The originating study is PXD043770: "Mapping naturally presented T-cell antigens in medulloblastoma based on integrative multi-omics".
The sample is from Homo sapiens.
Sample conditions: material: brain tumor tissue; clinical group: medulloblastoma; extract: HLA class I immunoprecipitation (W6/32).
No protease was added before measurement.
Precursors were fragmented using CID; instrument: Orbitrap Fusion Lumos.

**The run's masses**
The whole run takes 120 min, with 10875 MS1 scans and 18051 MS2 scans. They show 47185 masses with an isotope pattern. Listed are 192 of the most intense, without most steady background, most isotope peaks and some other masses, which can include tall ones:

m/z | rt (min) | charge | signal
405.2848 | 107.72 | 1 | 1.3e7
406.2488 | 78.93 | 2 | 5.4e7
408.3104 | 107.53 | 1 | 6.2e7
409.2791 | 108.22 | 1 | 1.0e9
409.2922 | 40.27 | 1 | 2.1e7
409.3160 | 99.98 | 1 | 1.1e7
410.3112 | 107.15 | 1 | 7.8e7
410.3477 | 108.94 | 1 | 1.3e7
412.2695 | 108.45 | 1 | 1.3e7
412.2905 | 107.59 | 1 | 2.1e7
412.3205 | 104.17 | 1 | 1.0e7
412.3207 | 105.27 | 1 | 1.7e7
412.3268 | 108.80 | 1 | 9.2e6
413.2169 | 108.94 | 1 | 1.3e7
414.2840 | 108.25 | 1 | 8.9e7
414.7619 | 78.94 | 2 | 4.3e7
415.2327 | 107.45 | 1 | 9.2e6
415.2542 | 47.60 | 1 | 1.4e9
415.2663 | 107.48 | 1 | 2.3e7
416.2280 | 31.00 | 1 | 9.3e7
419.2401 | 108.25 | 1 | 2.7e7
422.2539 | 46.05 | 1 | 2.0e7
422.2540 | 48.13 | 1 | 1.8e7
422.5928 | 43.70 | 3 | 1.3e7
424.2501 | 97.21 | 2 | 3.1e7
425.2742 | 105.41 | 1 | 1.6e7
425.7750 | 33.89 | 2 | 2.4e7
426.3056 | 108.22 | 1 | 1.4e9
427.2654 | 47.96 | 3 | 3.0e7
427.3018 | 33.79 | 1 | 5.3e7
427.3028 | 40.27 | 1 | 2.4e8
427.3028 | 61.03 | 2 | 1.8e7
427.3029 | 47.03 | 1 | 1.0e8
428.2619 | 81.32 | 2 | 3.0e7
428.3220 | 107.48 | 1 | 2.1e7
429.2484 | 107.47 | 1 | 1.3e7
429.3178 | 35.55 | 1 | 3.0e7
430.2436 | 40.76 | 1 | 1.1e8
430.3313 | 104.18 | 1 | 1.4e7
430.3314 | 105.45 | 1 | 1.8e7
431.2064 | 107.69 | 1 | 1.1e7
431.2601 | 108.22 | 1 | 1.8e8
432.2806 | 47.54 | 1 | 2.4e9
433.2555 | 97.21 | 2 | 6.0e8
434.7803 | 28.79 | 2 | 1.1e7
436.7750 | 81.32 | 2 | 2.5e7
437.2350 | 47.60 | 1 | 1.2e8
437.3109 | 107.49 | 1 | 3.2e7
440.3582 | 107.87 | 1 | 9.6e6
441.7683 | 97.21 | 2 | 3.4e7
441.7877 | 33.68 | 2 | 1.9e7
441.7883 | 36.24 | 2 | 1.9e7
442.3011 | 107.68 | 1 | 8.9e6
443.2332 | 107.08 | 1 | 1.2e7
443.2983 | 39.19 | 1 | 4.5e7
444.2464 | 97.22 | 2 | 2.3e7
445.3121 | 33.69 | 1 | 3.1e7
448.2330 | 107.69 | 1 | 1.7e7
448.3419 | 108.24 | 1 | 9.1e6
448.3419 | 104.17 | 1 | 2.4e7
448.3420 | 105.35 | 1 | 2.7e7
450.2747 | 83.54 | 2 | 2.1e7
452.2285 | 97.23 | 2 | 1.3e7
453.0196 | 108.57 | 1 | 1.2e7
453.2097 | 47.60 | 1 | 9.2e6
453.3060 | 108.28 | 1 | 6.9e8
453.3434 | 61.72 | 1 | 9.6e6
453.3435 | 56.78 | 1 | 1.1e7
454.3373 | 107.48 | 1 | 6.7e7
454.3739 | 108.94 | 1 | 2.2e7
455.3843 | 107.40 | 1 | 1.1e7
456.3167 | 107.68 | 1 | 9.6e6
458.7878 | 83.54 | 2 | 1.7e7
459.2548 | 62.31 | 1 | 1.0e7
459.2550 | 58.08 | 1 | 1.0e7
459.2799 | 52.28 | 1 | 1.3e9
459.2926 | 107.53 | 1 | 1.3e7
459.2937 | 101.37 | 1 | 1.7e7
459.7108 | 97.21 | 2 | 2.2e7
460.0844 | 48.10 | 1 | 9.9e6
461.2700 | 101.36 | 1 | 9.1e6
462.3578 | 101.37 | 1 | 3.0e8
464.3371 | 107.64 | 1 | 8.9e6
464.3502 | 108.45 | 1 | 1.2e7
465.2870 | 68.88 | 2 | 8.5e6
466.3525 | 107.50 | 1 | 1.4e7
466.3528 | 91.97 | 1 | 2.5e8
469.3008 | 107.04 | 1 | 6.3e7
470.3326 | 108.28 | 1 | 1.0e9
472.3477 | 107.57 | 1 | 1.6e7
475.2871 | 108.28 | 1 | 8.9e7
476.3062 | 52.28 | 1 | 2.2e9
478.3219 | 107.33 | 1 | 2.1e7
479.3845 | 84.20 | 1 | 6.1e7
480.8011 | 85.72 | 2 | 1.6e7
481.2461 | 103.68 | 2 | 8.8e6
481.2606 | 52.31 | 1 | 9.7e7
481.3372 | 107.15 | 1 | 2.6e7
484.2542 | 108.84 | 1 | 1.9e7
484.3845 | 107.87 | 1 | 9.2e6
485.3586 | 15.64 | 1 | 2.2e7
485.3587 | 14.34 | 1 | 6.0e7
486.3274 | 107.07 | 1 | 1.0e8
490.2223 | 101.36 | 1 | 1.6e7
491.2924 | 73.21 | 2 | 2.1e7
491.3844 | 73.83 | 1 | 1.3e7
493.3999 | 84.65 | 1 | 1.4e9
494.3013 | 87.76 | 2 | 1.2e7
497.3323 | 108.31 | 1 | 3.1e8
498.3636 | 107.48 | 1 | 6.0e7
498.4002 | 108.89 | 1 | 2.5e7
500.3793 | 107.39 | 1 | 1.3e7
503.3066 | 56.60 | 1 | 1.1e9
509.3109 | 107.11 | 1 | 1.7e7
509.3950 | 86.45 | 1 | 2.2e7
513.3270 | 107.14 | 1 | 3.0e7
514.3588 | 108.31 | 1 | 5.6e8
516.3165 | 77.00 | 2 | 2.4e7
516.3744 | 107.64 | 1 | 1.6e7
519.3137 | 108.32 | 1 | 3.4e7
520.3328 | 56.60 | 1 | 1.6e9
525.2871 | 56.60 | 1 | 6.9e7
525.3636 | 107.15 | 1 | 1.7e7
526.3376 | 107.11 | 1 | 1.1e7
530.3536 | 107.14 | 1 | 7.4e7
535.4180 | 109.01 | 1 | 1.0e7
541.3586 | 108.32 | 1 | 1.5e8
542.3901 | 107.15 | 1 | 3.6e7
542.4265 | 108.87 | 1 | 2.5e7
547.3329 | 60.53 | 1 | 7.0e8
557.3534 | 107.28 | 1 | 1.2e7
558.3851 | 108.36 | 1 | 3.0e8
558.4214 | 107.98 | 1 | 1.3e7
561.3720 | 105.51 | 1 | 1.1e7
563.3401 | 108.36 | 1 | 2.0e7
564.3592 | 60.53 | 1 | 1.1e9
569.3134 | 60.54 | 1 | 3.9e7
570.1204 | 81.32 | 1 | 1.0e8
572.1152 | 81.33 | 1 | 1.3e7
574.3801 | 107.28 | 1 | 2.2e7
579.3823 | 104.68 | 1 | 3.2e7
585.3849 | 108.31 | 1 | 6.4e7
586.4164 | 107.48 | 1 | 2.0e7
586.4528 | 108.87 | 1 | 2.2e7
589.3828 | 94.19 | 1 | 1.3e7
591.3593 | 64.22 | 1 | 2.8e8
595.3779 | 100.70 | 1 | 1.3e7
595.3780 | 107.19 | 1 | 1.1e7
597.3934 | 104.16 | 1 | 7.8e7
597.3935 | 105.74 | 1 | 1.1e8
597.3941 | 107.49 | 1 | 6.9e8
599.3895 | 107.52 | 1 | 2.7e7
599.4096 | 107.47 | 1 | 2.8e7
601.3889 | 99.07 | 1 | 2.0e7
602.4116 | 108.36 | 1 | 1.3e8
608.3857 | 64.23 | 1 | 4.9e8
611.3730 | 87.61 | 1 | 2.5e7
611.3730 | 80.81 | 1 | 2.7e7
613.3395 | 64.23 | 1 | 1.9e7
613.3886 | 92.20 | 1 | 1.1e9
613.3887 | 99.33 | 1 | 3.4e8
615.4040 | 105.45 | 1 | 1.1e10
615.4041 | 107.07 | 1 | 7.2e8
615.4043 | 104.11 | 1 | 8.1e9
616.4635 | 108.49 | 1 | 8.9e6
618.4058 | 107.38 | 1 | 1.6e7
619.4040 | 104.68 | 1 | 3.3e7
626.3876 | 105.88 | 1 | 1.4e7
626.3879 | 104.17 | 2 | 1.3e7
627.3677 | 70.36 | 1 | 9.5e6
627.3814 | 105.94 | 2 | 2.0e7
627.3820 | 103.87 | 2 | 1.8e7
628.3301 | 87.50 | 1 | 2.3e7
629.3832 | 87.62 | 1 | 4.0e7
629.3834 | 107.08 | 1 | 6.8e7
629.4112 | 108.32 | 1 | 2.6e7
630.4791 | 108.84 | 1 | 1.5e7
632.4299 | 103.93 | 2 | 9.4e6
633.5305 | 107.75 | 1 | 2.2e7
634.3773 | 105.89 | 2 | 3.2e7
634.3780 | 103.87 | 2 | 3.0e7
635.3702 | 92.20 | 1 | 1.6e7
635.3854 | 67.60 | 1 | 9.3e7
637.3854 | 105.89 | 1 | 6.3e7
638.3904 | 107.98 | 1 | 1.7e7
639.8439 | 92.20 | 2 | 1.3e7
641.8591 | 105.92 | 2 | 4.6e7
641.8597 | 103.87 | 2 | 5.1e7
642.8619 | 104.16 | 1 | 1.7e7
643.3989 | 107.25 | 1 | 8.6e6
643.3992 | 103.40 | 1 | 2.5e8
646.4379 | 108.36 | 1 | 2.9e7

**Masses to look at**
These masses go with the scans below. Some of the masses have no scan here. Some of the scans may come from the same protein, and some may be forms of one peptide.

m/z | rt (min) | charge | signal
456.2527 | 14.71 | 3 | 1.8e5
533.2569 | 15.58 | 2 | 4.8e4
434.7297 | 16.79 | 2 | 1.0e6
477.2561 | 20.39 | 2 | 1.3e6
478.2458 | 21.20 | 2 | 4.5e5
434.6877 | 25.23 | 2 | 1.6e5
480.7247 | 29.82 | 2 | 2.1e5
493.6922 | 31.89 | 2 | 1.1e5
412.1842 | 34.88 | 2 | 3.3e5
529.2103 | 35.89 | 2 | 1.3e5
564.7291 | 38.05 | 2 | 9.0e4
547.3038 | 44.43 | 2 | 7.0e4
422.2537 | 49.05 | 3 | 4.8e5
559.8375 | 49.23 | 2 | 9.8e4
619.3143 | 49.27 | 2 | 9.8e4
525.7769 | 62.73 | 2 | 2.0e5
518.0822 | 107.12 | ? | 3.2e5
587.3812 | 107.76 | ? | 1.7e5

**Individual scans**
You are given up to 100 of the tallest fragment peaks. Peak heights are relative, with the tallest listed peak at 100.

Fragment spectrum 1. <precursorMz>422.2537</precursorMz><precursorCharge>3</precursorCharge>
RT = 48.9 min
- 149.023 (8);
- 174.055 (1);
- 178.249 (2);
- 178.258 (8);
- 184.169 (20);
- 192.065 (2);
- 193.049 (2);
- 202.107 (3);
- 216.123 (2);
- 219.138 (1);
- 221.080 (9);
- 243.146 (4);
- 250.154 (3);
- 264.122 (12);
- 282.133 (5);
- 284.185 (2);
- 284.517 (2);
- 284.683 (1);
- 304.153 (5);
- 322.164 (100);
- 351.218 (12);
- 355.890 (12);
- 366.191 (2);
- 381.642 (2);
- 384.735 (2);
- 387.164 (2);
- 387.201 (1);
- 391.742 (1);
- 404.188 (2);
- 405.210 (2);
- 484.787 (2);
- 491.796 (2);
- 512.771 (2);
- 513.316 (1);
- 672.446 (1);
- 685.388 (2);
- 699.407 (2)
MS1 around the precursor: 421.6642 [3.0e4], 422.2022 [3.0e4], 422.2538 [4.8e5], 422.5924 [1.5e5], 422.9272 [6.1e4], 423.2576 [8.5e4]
Fragment assignments: none
Peptide candidates: not identified

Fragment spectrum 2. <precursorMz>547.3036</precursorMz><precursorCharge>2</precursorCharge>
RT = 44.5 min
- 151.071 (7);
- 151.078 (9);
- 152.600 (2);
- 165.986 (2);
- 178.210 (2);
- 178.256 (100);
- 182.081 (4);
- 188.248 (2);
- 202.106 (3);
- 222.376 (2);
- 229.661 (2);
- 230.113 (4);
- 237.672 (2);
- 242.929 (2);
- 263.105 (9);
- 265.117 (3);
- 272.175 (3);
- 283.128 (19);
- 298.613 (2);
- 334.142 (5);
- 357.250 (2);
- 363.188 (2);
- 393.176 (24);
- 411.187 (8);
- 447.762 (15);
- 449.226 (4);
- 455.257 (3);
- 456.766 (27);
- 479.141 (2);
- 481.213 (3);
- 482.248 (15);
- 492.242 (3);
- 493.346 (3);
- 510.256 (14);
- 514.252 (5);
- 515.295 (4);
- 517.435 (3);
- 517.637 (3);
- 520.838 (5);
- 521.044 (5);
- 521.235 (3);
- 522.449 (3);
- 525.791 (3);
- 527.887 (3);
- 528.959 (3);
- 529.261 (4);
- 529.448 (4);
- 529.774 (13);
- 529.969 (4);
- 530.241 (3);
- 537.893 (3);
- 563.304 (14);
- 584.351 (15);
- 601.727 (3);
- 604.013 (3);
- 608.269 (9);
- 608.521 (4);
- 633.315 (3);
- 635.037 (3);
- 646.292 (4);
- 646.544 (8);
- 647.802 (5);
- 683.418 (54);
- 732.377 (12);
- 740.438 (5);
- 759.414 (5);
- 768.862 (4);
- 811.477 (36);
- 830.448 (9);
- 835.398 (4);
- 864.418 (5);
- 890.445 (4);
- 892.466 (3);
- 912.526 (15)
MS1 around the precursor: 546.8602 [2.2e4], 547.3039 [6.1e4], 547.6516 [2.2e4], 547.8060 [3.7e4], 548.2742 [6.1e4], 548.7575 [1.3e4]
Fragment assignments: b7+ at 683.418, b9+ at 811.477, b10++ at 456.766, y4-H2O+ at 393.176, y2+ at 283.128, b6+ at 584.351, b10+ at 912.526, b10-H2O++ at 447.762, y5+ at 510.256, y4+ at 411.187, b8+ at 740.438, y1+ at 182.081, int GAT at 230.113, y5-H2O+ at 492.242, y2-H2O+ at 265.117
Peptide candidates:
1. GGSRLLVGATY (secure, 99%)
From: Plexin-D1 (PLXND1, Q9Y4D7)

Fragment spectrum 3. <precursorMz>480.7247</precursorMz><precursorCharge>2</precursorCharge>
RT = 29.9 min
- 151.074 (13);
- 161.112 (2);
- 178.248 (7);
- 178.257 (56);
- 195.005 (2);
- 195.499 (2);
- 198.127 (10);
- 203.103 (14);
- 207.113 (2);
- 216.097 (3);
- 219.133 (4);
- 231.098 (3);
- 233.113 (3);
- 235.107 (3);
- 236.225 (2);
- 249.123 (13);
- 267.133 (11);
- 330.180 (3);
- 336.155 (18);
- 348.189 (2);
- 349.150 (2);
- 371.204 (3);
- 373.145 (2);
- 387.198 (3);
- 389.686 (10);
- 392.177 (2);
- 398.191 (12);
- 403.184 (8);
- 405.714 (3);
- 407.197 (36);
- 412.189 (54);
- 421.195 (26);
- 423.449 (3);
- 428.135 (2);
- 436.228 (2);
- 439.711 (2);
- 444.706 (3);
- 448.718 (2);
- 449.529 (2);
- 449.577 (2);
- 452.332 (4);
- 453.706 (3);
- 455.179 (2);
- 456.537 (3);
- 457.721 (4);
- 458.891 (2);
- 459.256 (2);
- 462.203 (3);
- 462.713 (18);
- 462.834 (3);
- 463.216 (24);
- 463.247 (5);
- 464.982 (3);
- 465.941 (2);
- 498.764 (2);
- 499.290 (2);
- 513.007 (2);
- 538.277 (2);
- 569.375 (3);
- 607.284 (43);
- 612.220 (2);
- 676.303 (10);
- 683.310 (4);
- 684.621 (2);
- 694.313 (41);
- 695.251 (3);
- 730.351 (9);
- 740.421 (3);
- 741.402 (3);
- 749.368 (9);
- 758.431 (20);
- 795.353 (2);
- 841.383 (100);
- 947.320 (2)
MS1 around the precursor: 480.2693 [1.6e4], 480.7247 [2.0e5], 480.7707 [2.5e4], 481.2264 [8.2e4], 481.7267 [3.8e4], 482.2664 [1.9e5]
Fragment assignments: b7+ at 841.383, b7-H2O++ at 412.189, b5+ at 607.284, b6+ at 694.313, b7++ at 421.195, y3-H2O+ at 336.155, a2+ at 203.103, y2-H2O+ at 249.123, y2+ at 267.133, b6-H2O+ at 676.303, y6+ at 730.351, b2+ at 231.098, b3+ at 387.198, int SF at 235.107, int SF-CO at 207.113
Peptide candidates:
1. TERGYSFT (probable, 95%)
From: Actin, cytoplasmic 1 (ACTB, P60709) (or a close relative)

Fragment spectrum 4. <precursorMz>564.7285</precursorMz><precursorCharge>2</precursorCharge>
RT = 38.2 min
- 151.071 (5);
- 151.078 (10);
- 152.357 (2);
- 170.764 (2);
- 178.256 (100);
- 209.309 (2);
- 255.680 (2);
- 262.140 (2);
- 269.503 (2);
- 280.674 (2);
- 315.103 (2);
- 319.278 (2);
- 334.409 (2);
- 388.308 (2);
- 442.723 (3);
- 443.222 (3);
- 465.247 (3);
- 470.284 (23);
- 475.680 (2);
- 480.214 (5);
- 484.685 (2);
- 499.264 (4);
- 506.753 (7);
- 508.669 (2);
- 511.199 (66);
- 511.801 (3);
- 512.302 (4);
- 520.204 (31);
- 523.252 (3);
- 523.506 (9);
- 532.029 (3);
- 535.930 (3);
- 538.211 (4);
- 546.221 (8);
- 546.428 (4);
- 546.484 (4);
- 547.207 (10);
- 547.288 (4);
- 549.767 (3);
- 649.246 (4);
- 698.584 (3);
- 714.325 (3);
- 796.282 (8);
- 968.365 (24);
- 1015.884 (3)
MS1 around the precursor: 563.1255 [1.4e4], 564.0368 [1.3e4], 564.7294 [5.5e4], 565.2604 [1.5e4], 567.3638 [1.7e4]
Fragment assignments: b4+ at 520.204, b8+ at 968.365, b6+ at 796.282, y5+ at 480.214, b5+ at 649.246, y3+ at 262.140
Peptide candidates:
1. DFEQEM(ox)ATAA (secure, 99%)
From: Actin, cytoplasmic 1 (ACTB, P60709) (or a close relative)

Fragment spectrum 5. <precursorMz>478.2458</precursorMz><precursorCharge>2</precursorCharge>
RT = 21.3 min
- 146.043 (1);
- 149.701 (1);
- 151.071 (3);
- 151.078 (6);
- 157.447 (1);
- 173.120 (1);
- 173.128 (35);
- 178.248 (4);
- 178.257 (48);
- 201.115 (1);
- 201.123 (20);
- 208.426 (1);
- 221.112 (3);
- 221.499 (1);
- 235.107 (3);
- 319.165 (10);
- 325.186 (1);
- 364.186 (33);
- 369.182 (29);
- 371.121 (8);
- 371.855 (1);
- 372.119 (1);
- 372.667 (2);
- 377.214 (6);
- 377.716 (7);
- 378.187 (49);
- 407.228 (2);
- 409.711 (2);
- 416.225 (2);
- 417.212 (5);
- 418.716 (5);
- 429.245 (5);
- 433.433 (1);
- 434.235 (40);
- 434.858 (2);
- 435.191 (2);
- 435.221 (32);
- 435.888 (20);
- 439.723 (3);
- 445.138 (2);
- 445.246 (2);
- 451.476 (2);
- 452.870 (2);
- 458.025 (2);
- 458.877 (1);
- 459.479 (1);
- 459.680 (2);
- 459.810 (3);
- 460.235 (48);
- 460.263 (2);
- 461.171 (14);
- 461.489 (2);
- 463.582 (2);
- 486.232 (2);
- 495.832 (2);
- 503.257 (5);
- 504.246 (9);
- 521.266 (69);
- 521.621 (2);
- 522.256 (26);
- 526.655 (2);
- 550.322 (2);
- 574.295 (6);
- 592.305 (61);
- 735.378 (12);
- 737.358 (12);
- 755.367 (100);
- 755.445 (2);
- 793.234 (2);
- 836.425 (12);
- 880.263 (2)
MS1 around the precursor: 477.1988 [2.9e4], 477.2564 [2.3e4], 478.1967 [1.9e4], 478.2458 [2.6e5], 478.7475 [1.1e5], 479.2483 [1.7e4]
Fragment assignments: y7+ at 755.367, y5+ at 521.266, y6+ at 592.305, y7++ at 378.187, y4+ at 434.235, a2+ at 173.128, b3+ at 364.186, b4+ at 435.221, y7-H2O++ at 369.182, b5+ at 522.256, b2+ at 201.123, y7-H2O+ at 737.358, b7+ at 735.378, b8+ at 836.425, b5-H2O+ at 504.246, y6-H2O+ at 574.295, y3+ at 377.214, b8++ at 418.716, y5-H2O+ at 503.257, b4-H2O+ at 417.212, y2+ at 221.112, int YA at 235.107, a4+ at 407.228, y4-H2O+ at 416.225, b8-H2O++ at 409.711
Peptide candidates:
1. SLYASGRTT (secure, 99%)
From: Actin, cytoplasmic 1 (ACTB, P60709) (or a close relative)

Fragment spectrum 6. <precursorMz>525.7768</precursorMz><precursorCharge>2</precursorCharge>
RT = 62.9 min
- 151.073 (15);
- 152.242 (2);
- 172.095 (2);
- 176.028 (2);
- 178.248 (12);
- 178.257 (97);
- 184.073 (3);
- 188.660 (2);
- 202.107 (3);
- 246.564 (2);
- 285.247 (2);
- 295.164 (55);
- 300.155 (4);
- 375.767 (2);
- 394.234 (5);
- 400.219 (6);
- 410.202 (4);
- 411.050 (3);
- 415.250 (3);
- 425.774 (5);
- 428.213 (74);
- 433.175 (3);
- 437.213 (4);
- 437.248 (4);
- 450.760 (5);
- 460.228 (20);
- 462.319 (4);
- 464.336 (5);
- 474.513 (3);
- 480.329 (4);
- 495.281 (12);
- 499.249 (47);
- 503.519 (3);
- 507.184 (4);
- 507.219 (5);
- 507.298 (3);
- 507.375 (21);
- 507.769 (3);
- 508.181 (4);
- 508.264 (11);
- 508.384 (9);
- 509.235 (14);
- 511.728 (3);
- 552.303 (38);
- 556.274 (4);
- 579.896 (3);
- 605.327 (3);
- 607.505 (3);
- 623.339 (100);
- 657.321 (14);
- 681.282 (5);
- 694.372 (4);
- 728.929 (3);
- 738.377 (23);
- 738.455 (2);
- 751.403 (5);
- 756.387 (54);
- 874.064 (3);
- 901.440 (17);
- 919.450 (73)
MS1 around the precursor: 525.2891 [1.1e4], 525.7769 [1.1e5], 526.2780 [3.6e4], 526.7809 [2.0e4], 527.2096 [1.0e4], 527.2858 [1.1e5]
Fragment assignments: y6+ at 623.339, b5+ at 428.213, b10+ at 919.450, y2+ at 295.164, b9+ at 756.387, b6+ at 499.249, y5+ at 552.303, b9-H2O+ at 738.377, b10-H2O+ at 901.440, b8+ at 657.321, y4+ at 495.281, a5+ at 400.219, y8+ at 751.403, y3+ at 394.234, b5-H2O+ at 410.202, b3+ at 300.155, y7+ at 694.372, b7+ at 556.274, y6-H2O+ at 605.327
Peptide candidates:
1. ALDGAAGTVYL (secure, 99%)
From: Plexin-D1 (PLXND1, Q9Y4D7)

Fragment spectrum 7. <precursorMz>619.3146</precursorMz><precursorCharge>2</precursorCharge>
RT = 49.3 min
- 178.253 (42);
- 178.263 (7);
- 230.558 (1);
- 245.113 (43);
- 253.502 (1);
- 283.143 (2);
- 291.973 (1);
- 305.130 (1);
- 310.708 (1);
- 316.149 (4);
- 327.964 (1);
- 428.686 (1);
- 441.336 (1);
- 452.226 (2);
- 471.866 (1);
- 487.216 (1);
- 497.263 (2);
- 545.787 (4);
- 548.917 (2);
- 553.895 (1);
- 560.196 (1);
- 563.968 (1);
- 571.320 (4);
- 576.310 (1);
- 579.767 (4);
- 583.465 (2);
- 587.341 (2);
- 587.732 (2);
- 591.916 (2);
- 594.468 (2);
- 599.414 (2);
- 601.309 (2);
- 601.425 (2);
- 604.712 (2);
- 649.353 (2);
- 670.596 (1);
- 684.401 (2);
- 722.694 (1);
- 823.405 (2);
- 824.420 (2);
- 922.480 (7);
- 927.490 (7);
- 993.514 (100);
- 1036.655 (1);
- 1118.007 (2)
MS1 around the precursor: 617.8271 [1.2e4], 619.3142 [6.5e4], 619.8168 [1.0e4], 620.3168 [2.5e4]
Fragment assignments: b8+ at 993.514, y2+ at 245.113, y8+ at 927.490, b7+ at 922.480, y5+ at 571.320, b9++ at 545.787, y3+ at 316.149, y6+ at 684.401, b8++ at 497.263, b6+ at 823.405, a2+ at 283.143
Peptide candidates:
1. FYNELRVAPE (secure, 99%)
From: Actin, cytoplasmic 1 (ACTB, P60709) (or a close relative)

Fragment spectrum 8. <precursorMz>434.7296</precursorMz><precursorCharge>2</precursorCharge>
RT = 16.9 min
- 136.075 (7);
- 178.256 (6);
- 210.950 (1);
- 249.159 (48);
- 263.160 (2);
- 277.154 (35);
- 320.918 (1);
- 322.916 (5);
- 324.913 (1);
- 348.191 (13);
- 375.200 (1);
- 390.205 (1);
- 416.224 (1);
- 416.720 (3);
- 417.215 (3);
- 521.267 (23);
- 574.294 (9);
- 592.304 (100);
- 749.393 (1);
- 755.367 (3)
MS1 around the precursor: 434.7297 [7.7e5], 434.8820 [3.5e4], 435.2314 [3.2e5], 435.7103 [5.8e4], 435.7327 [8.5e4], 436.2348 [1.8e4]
Relative to scan 5, this peptide measures about 87.03 Da lighter. Shared peaks include scan 5's y5+, y6+ and y7+. Moved by the same mass, divided by the ion's charge: scan 5's b3+ to 277.154 (b2+ here), b4+ to 348.191 (b3+ here), b8+ to 749.393 (b7+ here), b8++ to 375.200 (b7++ here).
Fragment assignments: y6+ at 592.304, a2+ at 249.159, b2+ at 277.154, y5+ at 521.267, b3+ at 348.191, y6-H2O+ at 574.294, imm. Y at 136.075, y7+ at 755.367, b4-H2O+ at 417.215, b7+ at 749.393, y4-H2O+ at 416.224, b7++ at 375.200
Peptide candidates:
1. LYASGRTT (secure, 98%)
From: Actin, cytoplasmic 1 (ACTB, P60709) (or a close relative)

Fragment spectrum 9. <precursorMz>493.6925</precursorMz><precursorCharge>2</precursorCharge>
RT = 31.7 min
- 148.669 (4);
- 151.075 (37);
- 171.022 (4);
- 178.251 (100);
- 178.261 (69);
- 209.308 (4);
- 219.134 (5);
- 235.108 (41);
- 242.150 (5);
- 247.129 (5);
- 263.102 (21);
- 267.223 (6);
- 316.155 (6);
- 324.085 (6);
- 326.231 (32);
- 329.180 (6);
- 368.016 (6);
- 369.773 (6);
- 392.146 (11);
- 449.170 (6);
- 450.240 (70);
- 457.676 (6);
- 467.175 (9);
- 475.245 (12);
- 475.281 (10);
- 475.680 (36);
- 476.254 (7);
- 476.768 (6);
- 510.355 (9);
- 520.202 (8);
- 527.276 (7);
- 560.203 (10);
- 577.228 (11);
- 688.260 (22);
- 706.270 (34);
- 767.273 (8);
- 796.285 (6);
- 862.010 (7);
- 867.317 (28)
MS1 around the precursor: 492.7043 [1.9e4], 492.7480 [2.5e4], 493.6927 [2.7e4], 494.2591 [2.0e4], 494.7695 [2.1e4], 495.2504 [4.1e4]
Fragment assignments: a2+ at 235.108, y6-H2O+ at 706.270, b7+ at 867.317, b2+ at 263.102, b3+ at 392.146, y5-H2O+ at 577.228, y4+ at 467.175, b4+ at 520.202, y4-H2O+ at 449.170, b6+ at 796.285
Peptide candidates:
1. DFEQEM(ox)AT (secure, 99%)
From: Actin, cytoplasmic 1 (ACTB, P60709) (or a close relative)

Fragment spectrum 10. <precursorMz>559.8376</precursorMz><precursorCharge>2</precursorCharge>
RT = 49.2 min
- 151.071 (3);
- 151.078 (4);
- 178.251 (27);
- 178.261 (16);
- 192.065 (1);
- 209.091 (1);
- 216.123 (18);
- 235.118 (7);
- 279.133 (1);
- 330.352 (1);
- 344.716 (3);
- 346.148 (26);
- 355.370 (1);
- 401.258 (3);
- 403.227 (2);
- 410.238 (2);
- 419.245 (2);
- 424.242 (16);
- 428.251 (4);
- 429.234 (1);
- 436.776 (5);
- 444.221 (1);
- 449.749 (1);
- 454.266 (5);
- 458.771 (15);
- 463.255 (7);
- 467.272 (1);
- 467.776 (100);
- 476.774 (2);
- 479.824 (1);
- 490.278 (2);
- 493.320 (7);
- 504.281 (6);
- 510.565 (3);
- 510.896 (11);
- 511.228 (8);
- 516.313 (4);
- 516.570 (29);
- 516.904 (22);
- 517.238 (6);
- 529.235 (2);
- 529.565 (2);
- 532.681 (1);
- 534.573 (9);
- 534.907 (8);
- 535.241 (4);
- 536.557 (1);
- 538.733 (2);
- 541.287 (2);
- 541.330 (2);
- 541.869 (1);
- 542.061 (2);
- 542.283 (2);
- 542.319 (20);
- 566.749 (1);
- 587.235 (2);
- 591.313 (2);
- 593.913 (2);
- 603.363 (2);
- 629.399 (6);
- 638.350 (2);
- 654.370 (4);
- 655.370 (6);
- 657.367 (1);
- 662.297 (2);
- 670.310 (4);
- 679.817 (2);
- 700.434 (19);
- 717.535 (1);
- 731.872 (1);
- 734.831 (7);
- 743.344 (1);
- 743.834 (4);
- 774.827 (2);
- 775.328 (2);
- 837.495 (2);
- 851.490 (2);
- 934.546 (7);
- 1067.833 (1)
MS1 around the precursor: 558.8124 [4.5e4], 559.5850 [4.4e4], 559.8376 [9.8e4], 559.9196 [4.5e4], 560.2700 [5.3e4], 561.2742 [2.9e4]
Fragment assignments: y8++ at 467.776, y6+ at 700.434, y8-H2O++ at 458.771, b9++ at 493.320, y8+ at 934.546, y5+ at 629.399, b8++ at 436.776, y4+ at 516.313, b6+ at 603.363, y7+ at 837.495, b4+ at 419.245, b5+ at 490.278, y3+ at 403.227
Peptide candidates:
1. ALPHAILRLD (secure, 99%)
From: Actin, cytoplasmic 1 (ACTB, P60709) (or a close relative)

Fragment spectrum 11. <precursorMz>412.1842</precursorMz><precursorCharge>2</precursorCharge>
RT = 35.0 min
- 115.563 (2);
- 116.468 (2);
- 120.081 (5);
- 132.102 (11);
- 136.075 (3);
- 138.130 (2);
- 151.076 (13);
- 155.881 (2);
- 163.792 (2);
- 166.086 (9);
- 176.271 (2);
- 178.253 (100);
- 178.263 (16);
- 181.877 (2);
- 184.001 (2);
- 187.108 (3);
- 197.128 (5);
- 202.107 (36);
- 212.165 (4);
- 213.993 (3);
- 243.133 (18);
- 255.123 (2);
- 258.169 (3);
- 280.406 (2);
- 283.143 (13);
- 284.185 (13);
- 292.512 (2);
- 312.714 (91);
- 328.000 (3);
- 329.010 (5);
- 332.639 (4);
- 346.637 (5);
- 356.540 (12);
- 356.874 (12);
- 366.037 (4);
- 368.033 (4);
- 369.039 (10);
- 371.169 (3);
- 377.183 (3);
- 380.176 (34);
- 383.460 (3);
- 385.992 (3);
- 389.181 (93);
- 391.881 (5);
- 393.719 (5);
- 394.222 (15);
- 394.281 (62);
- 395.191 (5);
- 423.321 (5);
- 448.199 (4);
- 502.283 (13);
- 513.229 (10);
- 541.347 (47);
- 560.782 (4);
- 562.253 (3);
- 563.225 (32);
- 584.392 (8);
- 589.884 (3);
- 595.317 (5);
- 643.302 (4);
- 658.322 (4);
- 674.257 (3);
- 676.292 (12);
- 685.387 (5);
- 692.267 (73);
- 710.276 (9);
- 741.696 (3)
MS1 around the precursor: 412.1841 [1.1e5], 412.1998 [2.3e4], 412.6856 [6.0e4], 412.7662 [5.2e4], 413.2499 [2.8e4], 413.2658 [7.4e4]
Fragment assignments: none
Peptide candidates: unassigned

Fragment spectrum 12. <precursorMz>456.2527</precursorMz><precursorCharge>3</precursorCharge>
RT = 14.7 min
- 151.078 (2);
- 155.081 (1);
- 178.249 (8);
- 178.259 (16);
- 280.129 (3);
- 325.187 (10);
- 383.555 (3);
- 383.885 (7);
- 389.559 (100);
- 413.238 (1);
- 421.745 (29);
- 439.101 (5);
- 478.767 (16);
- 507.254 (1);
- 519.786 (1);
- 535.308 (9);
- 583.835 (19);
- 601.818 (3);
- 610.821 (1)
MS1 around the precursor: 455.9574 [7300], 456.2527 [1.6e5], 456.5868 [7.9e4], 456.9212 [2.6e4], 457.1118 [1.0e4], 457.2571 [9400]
Fragment assignments: y10+++ at 389.559, y7++ at 421.745, y10++ at 583.835, y8++ at 478.767, int PLN at 325.187, y9++ at 535.308, b3-H2O+ at 280.129, b11-H2O++ at 601.818, y11+++ at 413.238, b11++ at 610.821, b5-H2O+ at 507.254
Peptide candidates:
1. EAPLNPKANREK (probable, 90%)
From: Actin, cytoplasmic 1 (ACTB, P60709) (or a close relative)

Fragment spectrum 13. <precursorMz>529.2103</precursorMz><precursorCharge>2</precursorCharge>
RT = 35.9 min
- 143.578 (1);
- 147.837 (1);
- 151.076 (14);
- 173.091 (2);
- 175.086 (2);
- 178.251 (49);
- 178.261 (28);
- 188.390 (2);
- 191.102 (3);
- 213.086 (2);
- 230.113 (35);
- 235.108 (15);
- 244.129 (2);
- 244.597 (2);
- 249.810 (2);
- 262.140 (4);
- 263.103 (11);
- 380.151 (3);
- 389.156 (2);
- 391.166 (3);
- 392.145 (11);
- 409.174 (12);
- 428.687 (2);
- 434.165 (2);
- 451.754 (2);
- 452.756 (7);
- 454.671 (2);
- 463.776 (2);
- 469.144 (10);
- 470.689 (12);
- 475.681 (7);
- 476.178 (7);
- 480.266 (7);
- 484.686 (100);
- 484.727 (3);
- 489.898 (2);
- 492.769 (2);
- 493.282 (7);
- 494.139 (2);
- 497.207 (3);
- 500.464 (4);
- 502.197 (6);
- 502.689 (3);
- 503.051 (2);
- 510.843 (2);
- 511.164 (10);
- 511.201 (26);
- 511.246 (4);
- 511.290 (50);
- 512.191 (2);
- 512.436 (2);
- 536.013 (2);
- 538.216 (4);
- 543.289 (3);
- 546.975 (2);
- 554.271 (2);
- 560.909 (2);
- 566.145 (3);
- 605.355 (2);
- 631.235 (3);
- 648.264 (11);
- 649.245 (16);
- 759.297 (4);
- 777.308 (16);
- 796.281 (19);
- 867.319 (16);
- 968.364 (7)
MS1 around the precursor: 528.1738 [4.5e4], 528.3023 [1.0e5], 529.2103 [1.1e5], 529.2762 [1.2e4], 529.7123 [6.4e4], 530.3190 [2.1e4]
Against scan 9, the neutral mass is about 71.04 Da heavier. Shared peaks include scan 9's b2+, b3+, b6+ and b7+. Moved by the same mass: scan 9's y4+ to 538.216 (y5+ here).
Fragment assignments: b6+ at 796.281, b7+ at 867.319, b5+ at 649.245, y7-H2O+ at 777.308, a2+ at 235.108, y4+ at 409.174, b3+ at 392.145, b2+ at 263.103, y6-H2O+ at 648.264, int QEM(ox)A at 476.178, b8+ at 968.364, b4-H2O+ at 502.197, y5+ at 538.216, y3+ at 262.140, precursor-CH4SO++ at 497.207, y2+ at 191.102, y4-H2O+ at 391.166, b5-H2O+ at 631.235, y3-H2O+ at 244.129, y2-H2O+ at 173.091
Peptide candidates:
1. DFEQEM(ox)ATA (secure, 99%)
From: Actin, cytoplasmic 1 (ACTB, P60709) (or a close relative)

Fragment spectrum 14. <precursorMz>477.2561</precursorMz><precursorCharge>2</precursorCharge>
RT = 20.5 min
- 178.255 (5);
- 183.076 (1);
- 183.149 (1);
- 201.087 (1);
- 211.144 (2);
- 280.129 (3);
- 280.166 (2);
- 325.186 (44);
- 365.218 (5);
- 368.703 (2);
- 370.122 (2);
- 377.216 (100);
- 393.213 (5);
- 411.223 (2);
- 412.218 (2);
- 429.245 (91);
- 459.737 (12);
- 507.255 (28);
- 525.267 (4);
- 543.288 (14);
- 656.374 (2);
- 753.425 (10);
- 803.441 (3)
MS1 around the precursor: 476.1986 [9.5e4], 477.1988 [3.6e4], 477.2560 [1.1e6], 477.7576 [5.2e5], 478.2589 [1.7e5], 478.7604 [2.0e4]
Fragment assignments: y7++ at 377.216, y4+ at 429.245, int PLN at 325.186, b5-H2O+ at 507.255, y5+ at 543.288, y7+ at 753.425, b4-H2O+ at 393.213, b5+ at 525.267, b8-H2O+ at 803.441, b3-H2O+ at 280.129, y7-NH3++ at 368.703, b4+ at 411.223, y4-NH3+ at 412.218, int PL at 211.144, y6+ at 656.374, b2+ at 201.087, int PL-CO at 183.149, b2-H2O+ at 183.076
Peptide candidates:
1. EAPLNPKAN (secure, 99%)
From: Actin, cytoplasmic 1 (ACTB, P60709) (or a close relative)

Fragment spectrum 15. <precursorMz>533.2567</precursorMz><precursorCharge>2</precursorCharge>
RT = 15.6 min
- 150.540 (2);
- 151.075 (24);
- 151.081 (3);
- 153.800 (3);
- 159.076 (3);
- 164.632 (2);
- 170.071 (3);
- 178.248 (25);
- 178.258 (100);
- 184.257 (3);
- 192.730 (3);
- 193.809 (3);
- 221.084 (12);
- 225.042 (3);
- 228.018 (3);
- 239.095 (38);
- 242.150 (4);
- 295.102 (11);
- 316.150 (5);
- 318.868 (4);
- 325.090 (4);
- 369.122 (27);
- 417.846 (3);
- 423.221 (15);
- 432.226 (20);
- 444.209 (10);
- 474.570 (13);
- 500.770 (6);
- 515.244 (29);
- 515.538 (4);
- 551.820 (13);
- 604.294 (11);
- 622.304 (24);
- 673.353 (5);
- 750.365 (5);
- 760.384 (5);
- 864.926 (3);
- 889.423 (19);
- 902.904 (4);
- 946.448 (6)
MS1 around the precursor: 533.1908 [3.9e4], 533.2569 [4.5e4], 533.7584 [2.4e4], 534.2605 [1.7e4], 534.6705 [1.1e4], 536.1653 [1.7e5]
Fragment assignments: y6+ at 622.304, y8++ at 432.226, b8+ at 889.423, y8-H2O++ at 423.221, y6-H2O+ at 604.294, b4+ at 444.209, b9+ at 946.448, y7+ at 750.365, b3+ at 316.150, b6+ at 673.353, b7+ at 760.384, y2-H2O+ at 159.076
Peptide candidates:
1. SDLQKTSEGT (secure, 99%)
From: Hepatoma-derived growth factor-related protein 3 (HDGFL3, Q9Y3E1)

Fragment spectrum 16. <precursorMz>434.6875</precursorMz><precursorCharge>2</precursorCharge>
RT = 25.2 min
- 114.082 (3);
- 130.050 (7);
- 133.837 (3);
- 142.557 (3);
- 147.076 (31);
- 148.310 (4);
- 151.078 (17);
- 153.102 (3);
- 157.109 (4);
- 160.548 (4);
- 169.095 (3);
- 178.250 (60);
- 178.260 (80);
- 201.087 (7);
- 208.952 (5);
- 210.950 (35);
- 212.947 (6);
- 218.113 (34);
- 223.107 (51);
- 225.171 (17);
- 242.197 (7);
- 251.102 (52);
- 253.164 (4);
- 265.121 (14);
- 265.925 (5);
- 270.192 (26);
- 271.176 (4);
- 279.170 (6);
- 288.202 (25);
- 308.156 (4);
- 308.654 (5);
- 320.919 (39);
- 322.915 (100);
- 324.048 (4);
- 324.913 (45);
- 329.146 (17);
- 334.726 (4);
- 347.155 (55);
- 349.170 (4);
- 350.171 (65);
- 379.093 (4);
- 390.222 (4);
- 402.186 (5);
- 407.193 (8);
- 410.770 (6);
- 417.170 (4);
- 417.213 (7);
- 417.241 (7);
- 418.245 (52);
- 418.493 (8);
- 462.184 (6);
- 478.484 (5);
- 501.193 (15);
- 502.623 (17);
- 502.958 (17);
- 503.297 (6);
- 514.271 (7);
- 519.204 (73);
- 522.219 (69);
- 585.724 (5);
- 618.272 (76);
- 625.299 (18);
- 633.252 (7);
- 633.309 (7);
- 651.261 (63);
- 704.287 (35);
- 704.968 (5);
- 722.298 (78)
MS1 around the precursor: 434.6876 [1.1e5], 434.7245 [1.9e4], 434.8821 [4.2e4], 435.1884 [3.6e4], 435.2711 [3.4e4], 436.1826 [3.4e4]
Fragment assignments: b7+ at 722.298, y6+ at 618.272, y5+ at 519.204, b5+ at 522.219, b3+ at 350.171, b6+ at 651.261, y3+ at 347.155, b2+ at 251.102, a2+ at 223.107, b7-H2O+ at 704.287, y2+ at 218.113, y1+ at 147.076, y3-H2O+ at 329.146, y5-H2O+ at 501.193, b4+ at 407.193, y2-NH3+ at 201.087, y1-NH3+ at 130.050, b6-H2O+ at 633.252, y4+ at 462.184
Peptide candidates:
1. SYVGDEAQ (secure, 99%)
From: Actin, cytoplasmic 1 (ACTB, P60709) (or a close relative)

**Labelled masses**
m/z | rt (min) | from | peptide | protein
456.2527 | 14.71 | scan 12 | EAPLNPKANREK | ACTB (or a close relative)
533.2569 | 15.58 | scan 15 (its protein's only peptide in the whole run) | SDLQKTSEGT | HDGFL3 (rests on one peptide)
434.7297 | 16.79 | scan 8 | LYASGRTT | ACTB (or a close relative)
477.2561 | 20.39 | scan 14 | EAPLNPKAN | ACTB (or a close relative)
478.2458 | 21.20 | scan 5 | SLYASGRTT | ACTB (or a close relative)
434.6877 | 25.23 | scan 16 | SYVGDEAQ | ACTB (or a close relative)
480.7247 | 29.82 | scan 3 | TERGYSFT | ACTB (or a close relative)
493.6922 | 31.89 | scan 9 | DFEQEM(ox)AT | ACTB (or a close relative)
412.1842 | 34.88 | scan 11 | unknown | -
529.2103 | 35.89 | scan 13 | DFEQEM(ox)ATA | ACTB (or a close relative)
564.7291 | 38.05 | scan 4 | DFEQEM(ox)ATAA | ACTB (or a close relative)
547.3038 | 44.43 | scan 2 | GGSRLLVGATY | PLXND1
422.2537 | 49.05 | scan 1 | unknown | -
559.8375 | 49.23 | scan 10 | ALPHAILRLD | ACTB (or a close relative)
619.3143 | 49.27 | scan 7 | FYNELRVAPE | ACTB (or a close relative)
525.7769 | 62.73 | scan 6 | ALDGAAGTVYL | PLXND1
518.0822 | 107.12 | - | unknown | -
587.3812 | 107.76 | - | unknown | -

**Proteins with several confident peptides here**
- Scans 2 and 6: 2 peptides of Plexin-D1 (PLXND1, Q9Y4D7). These scans cover residues 63-73 and 203-213 of its 1925 residues.
- Scans 3, 4, 5, 7, 8, 9, 10, 12, 13, 14 and 16: 11 peptides of Actin, cytoplasmic 1 (ACTB, P60709). These scans cover residues 52-59, 90-99, 107-118, 141-149, 170-179, 194-201 and 222-231 of its 375 residues. Each could also come from a close relative.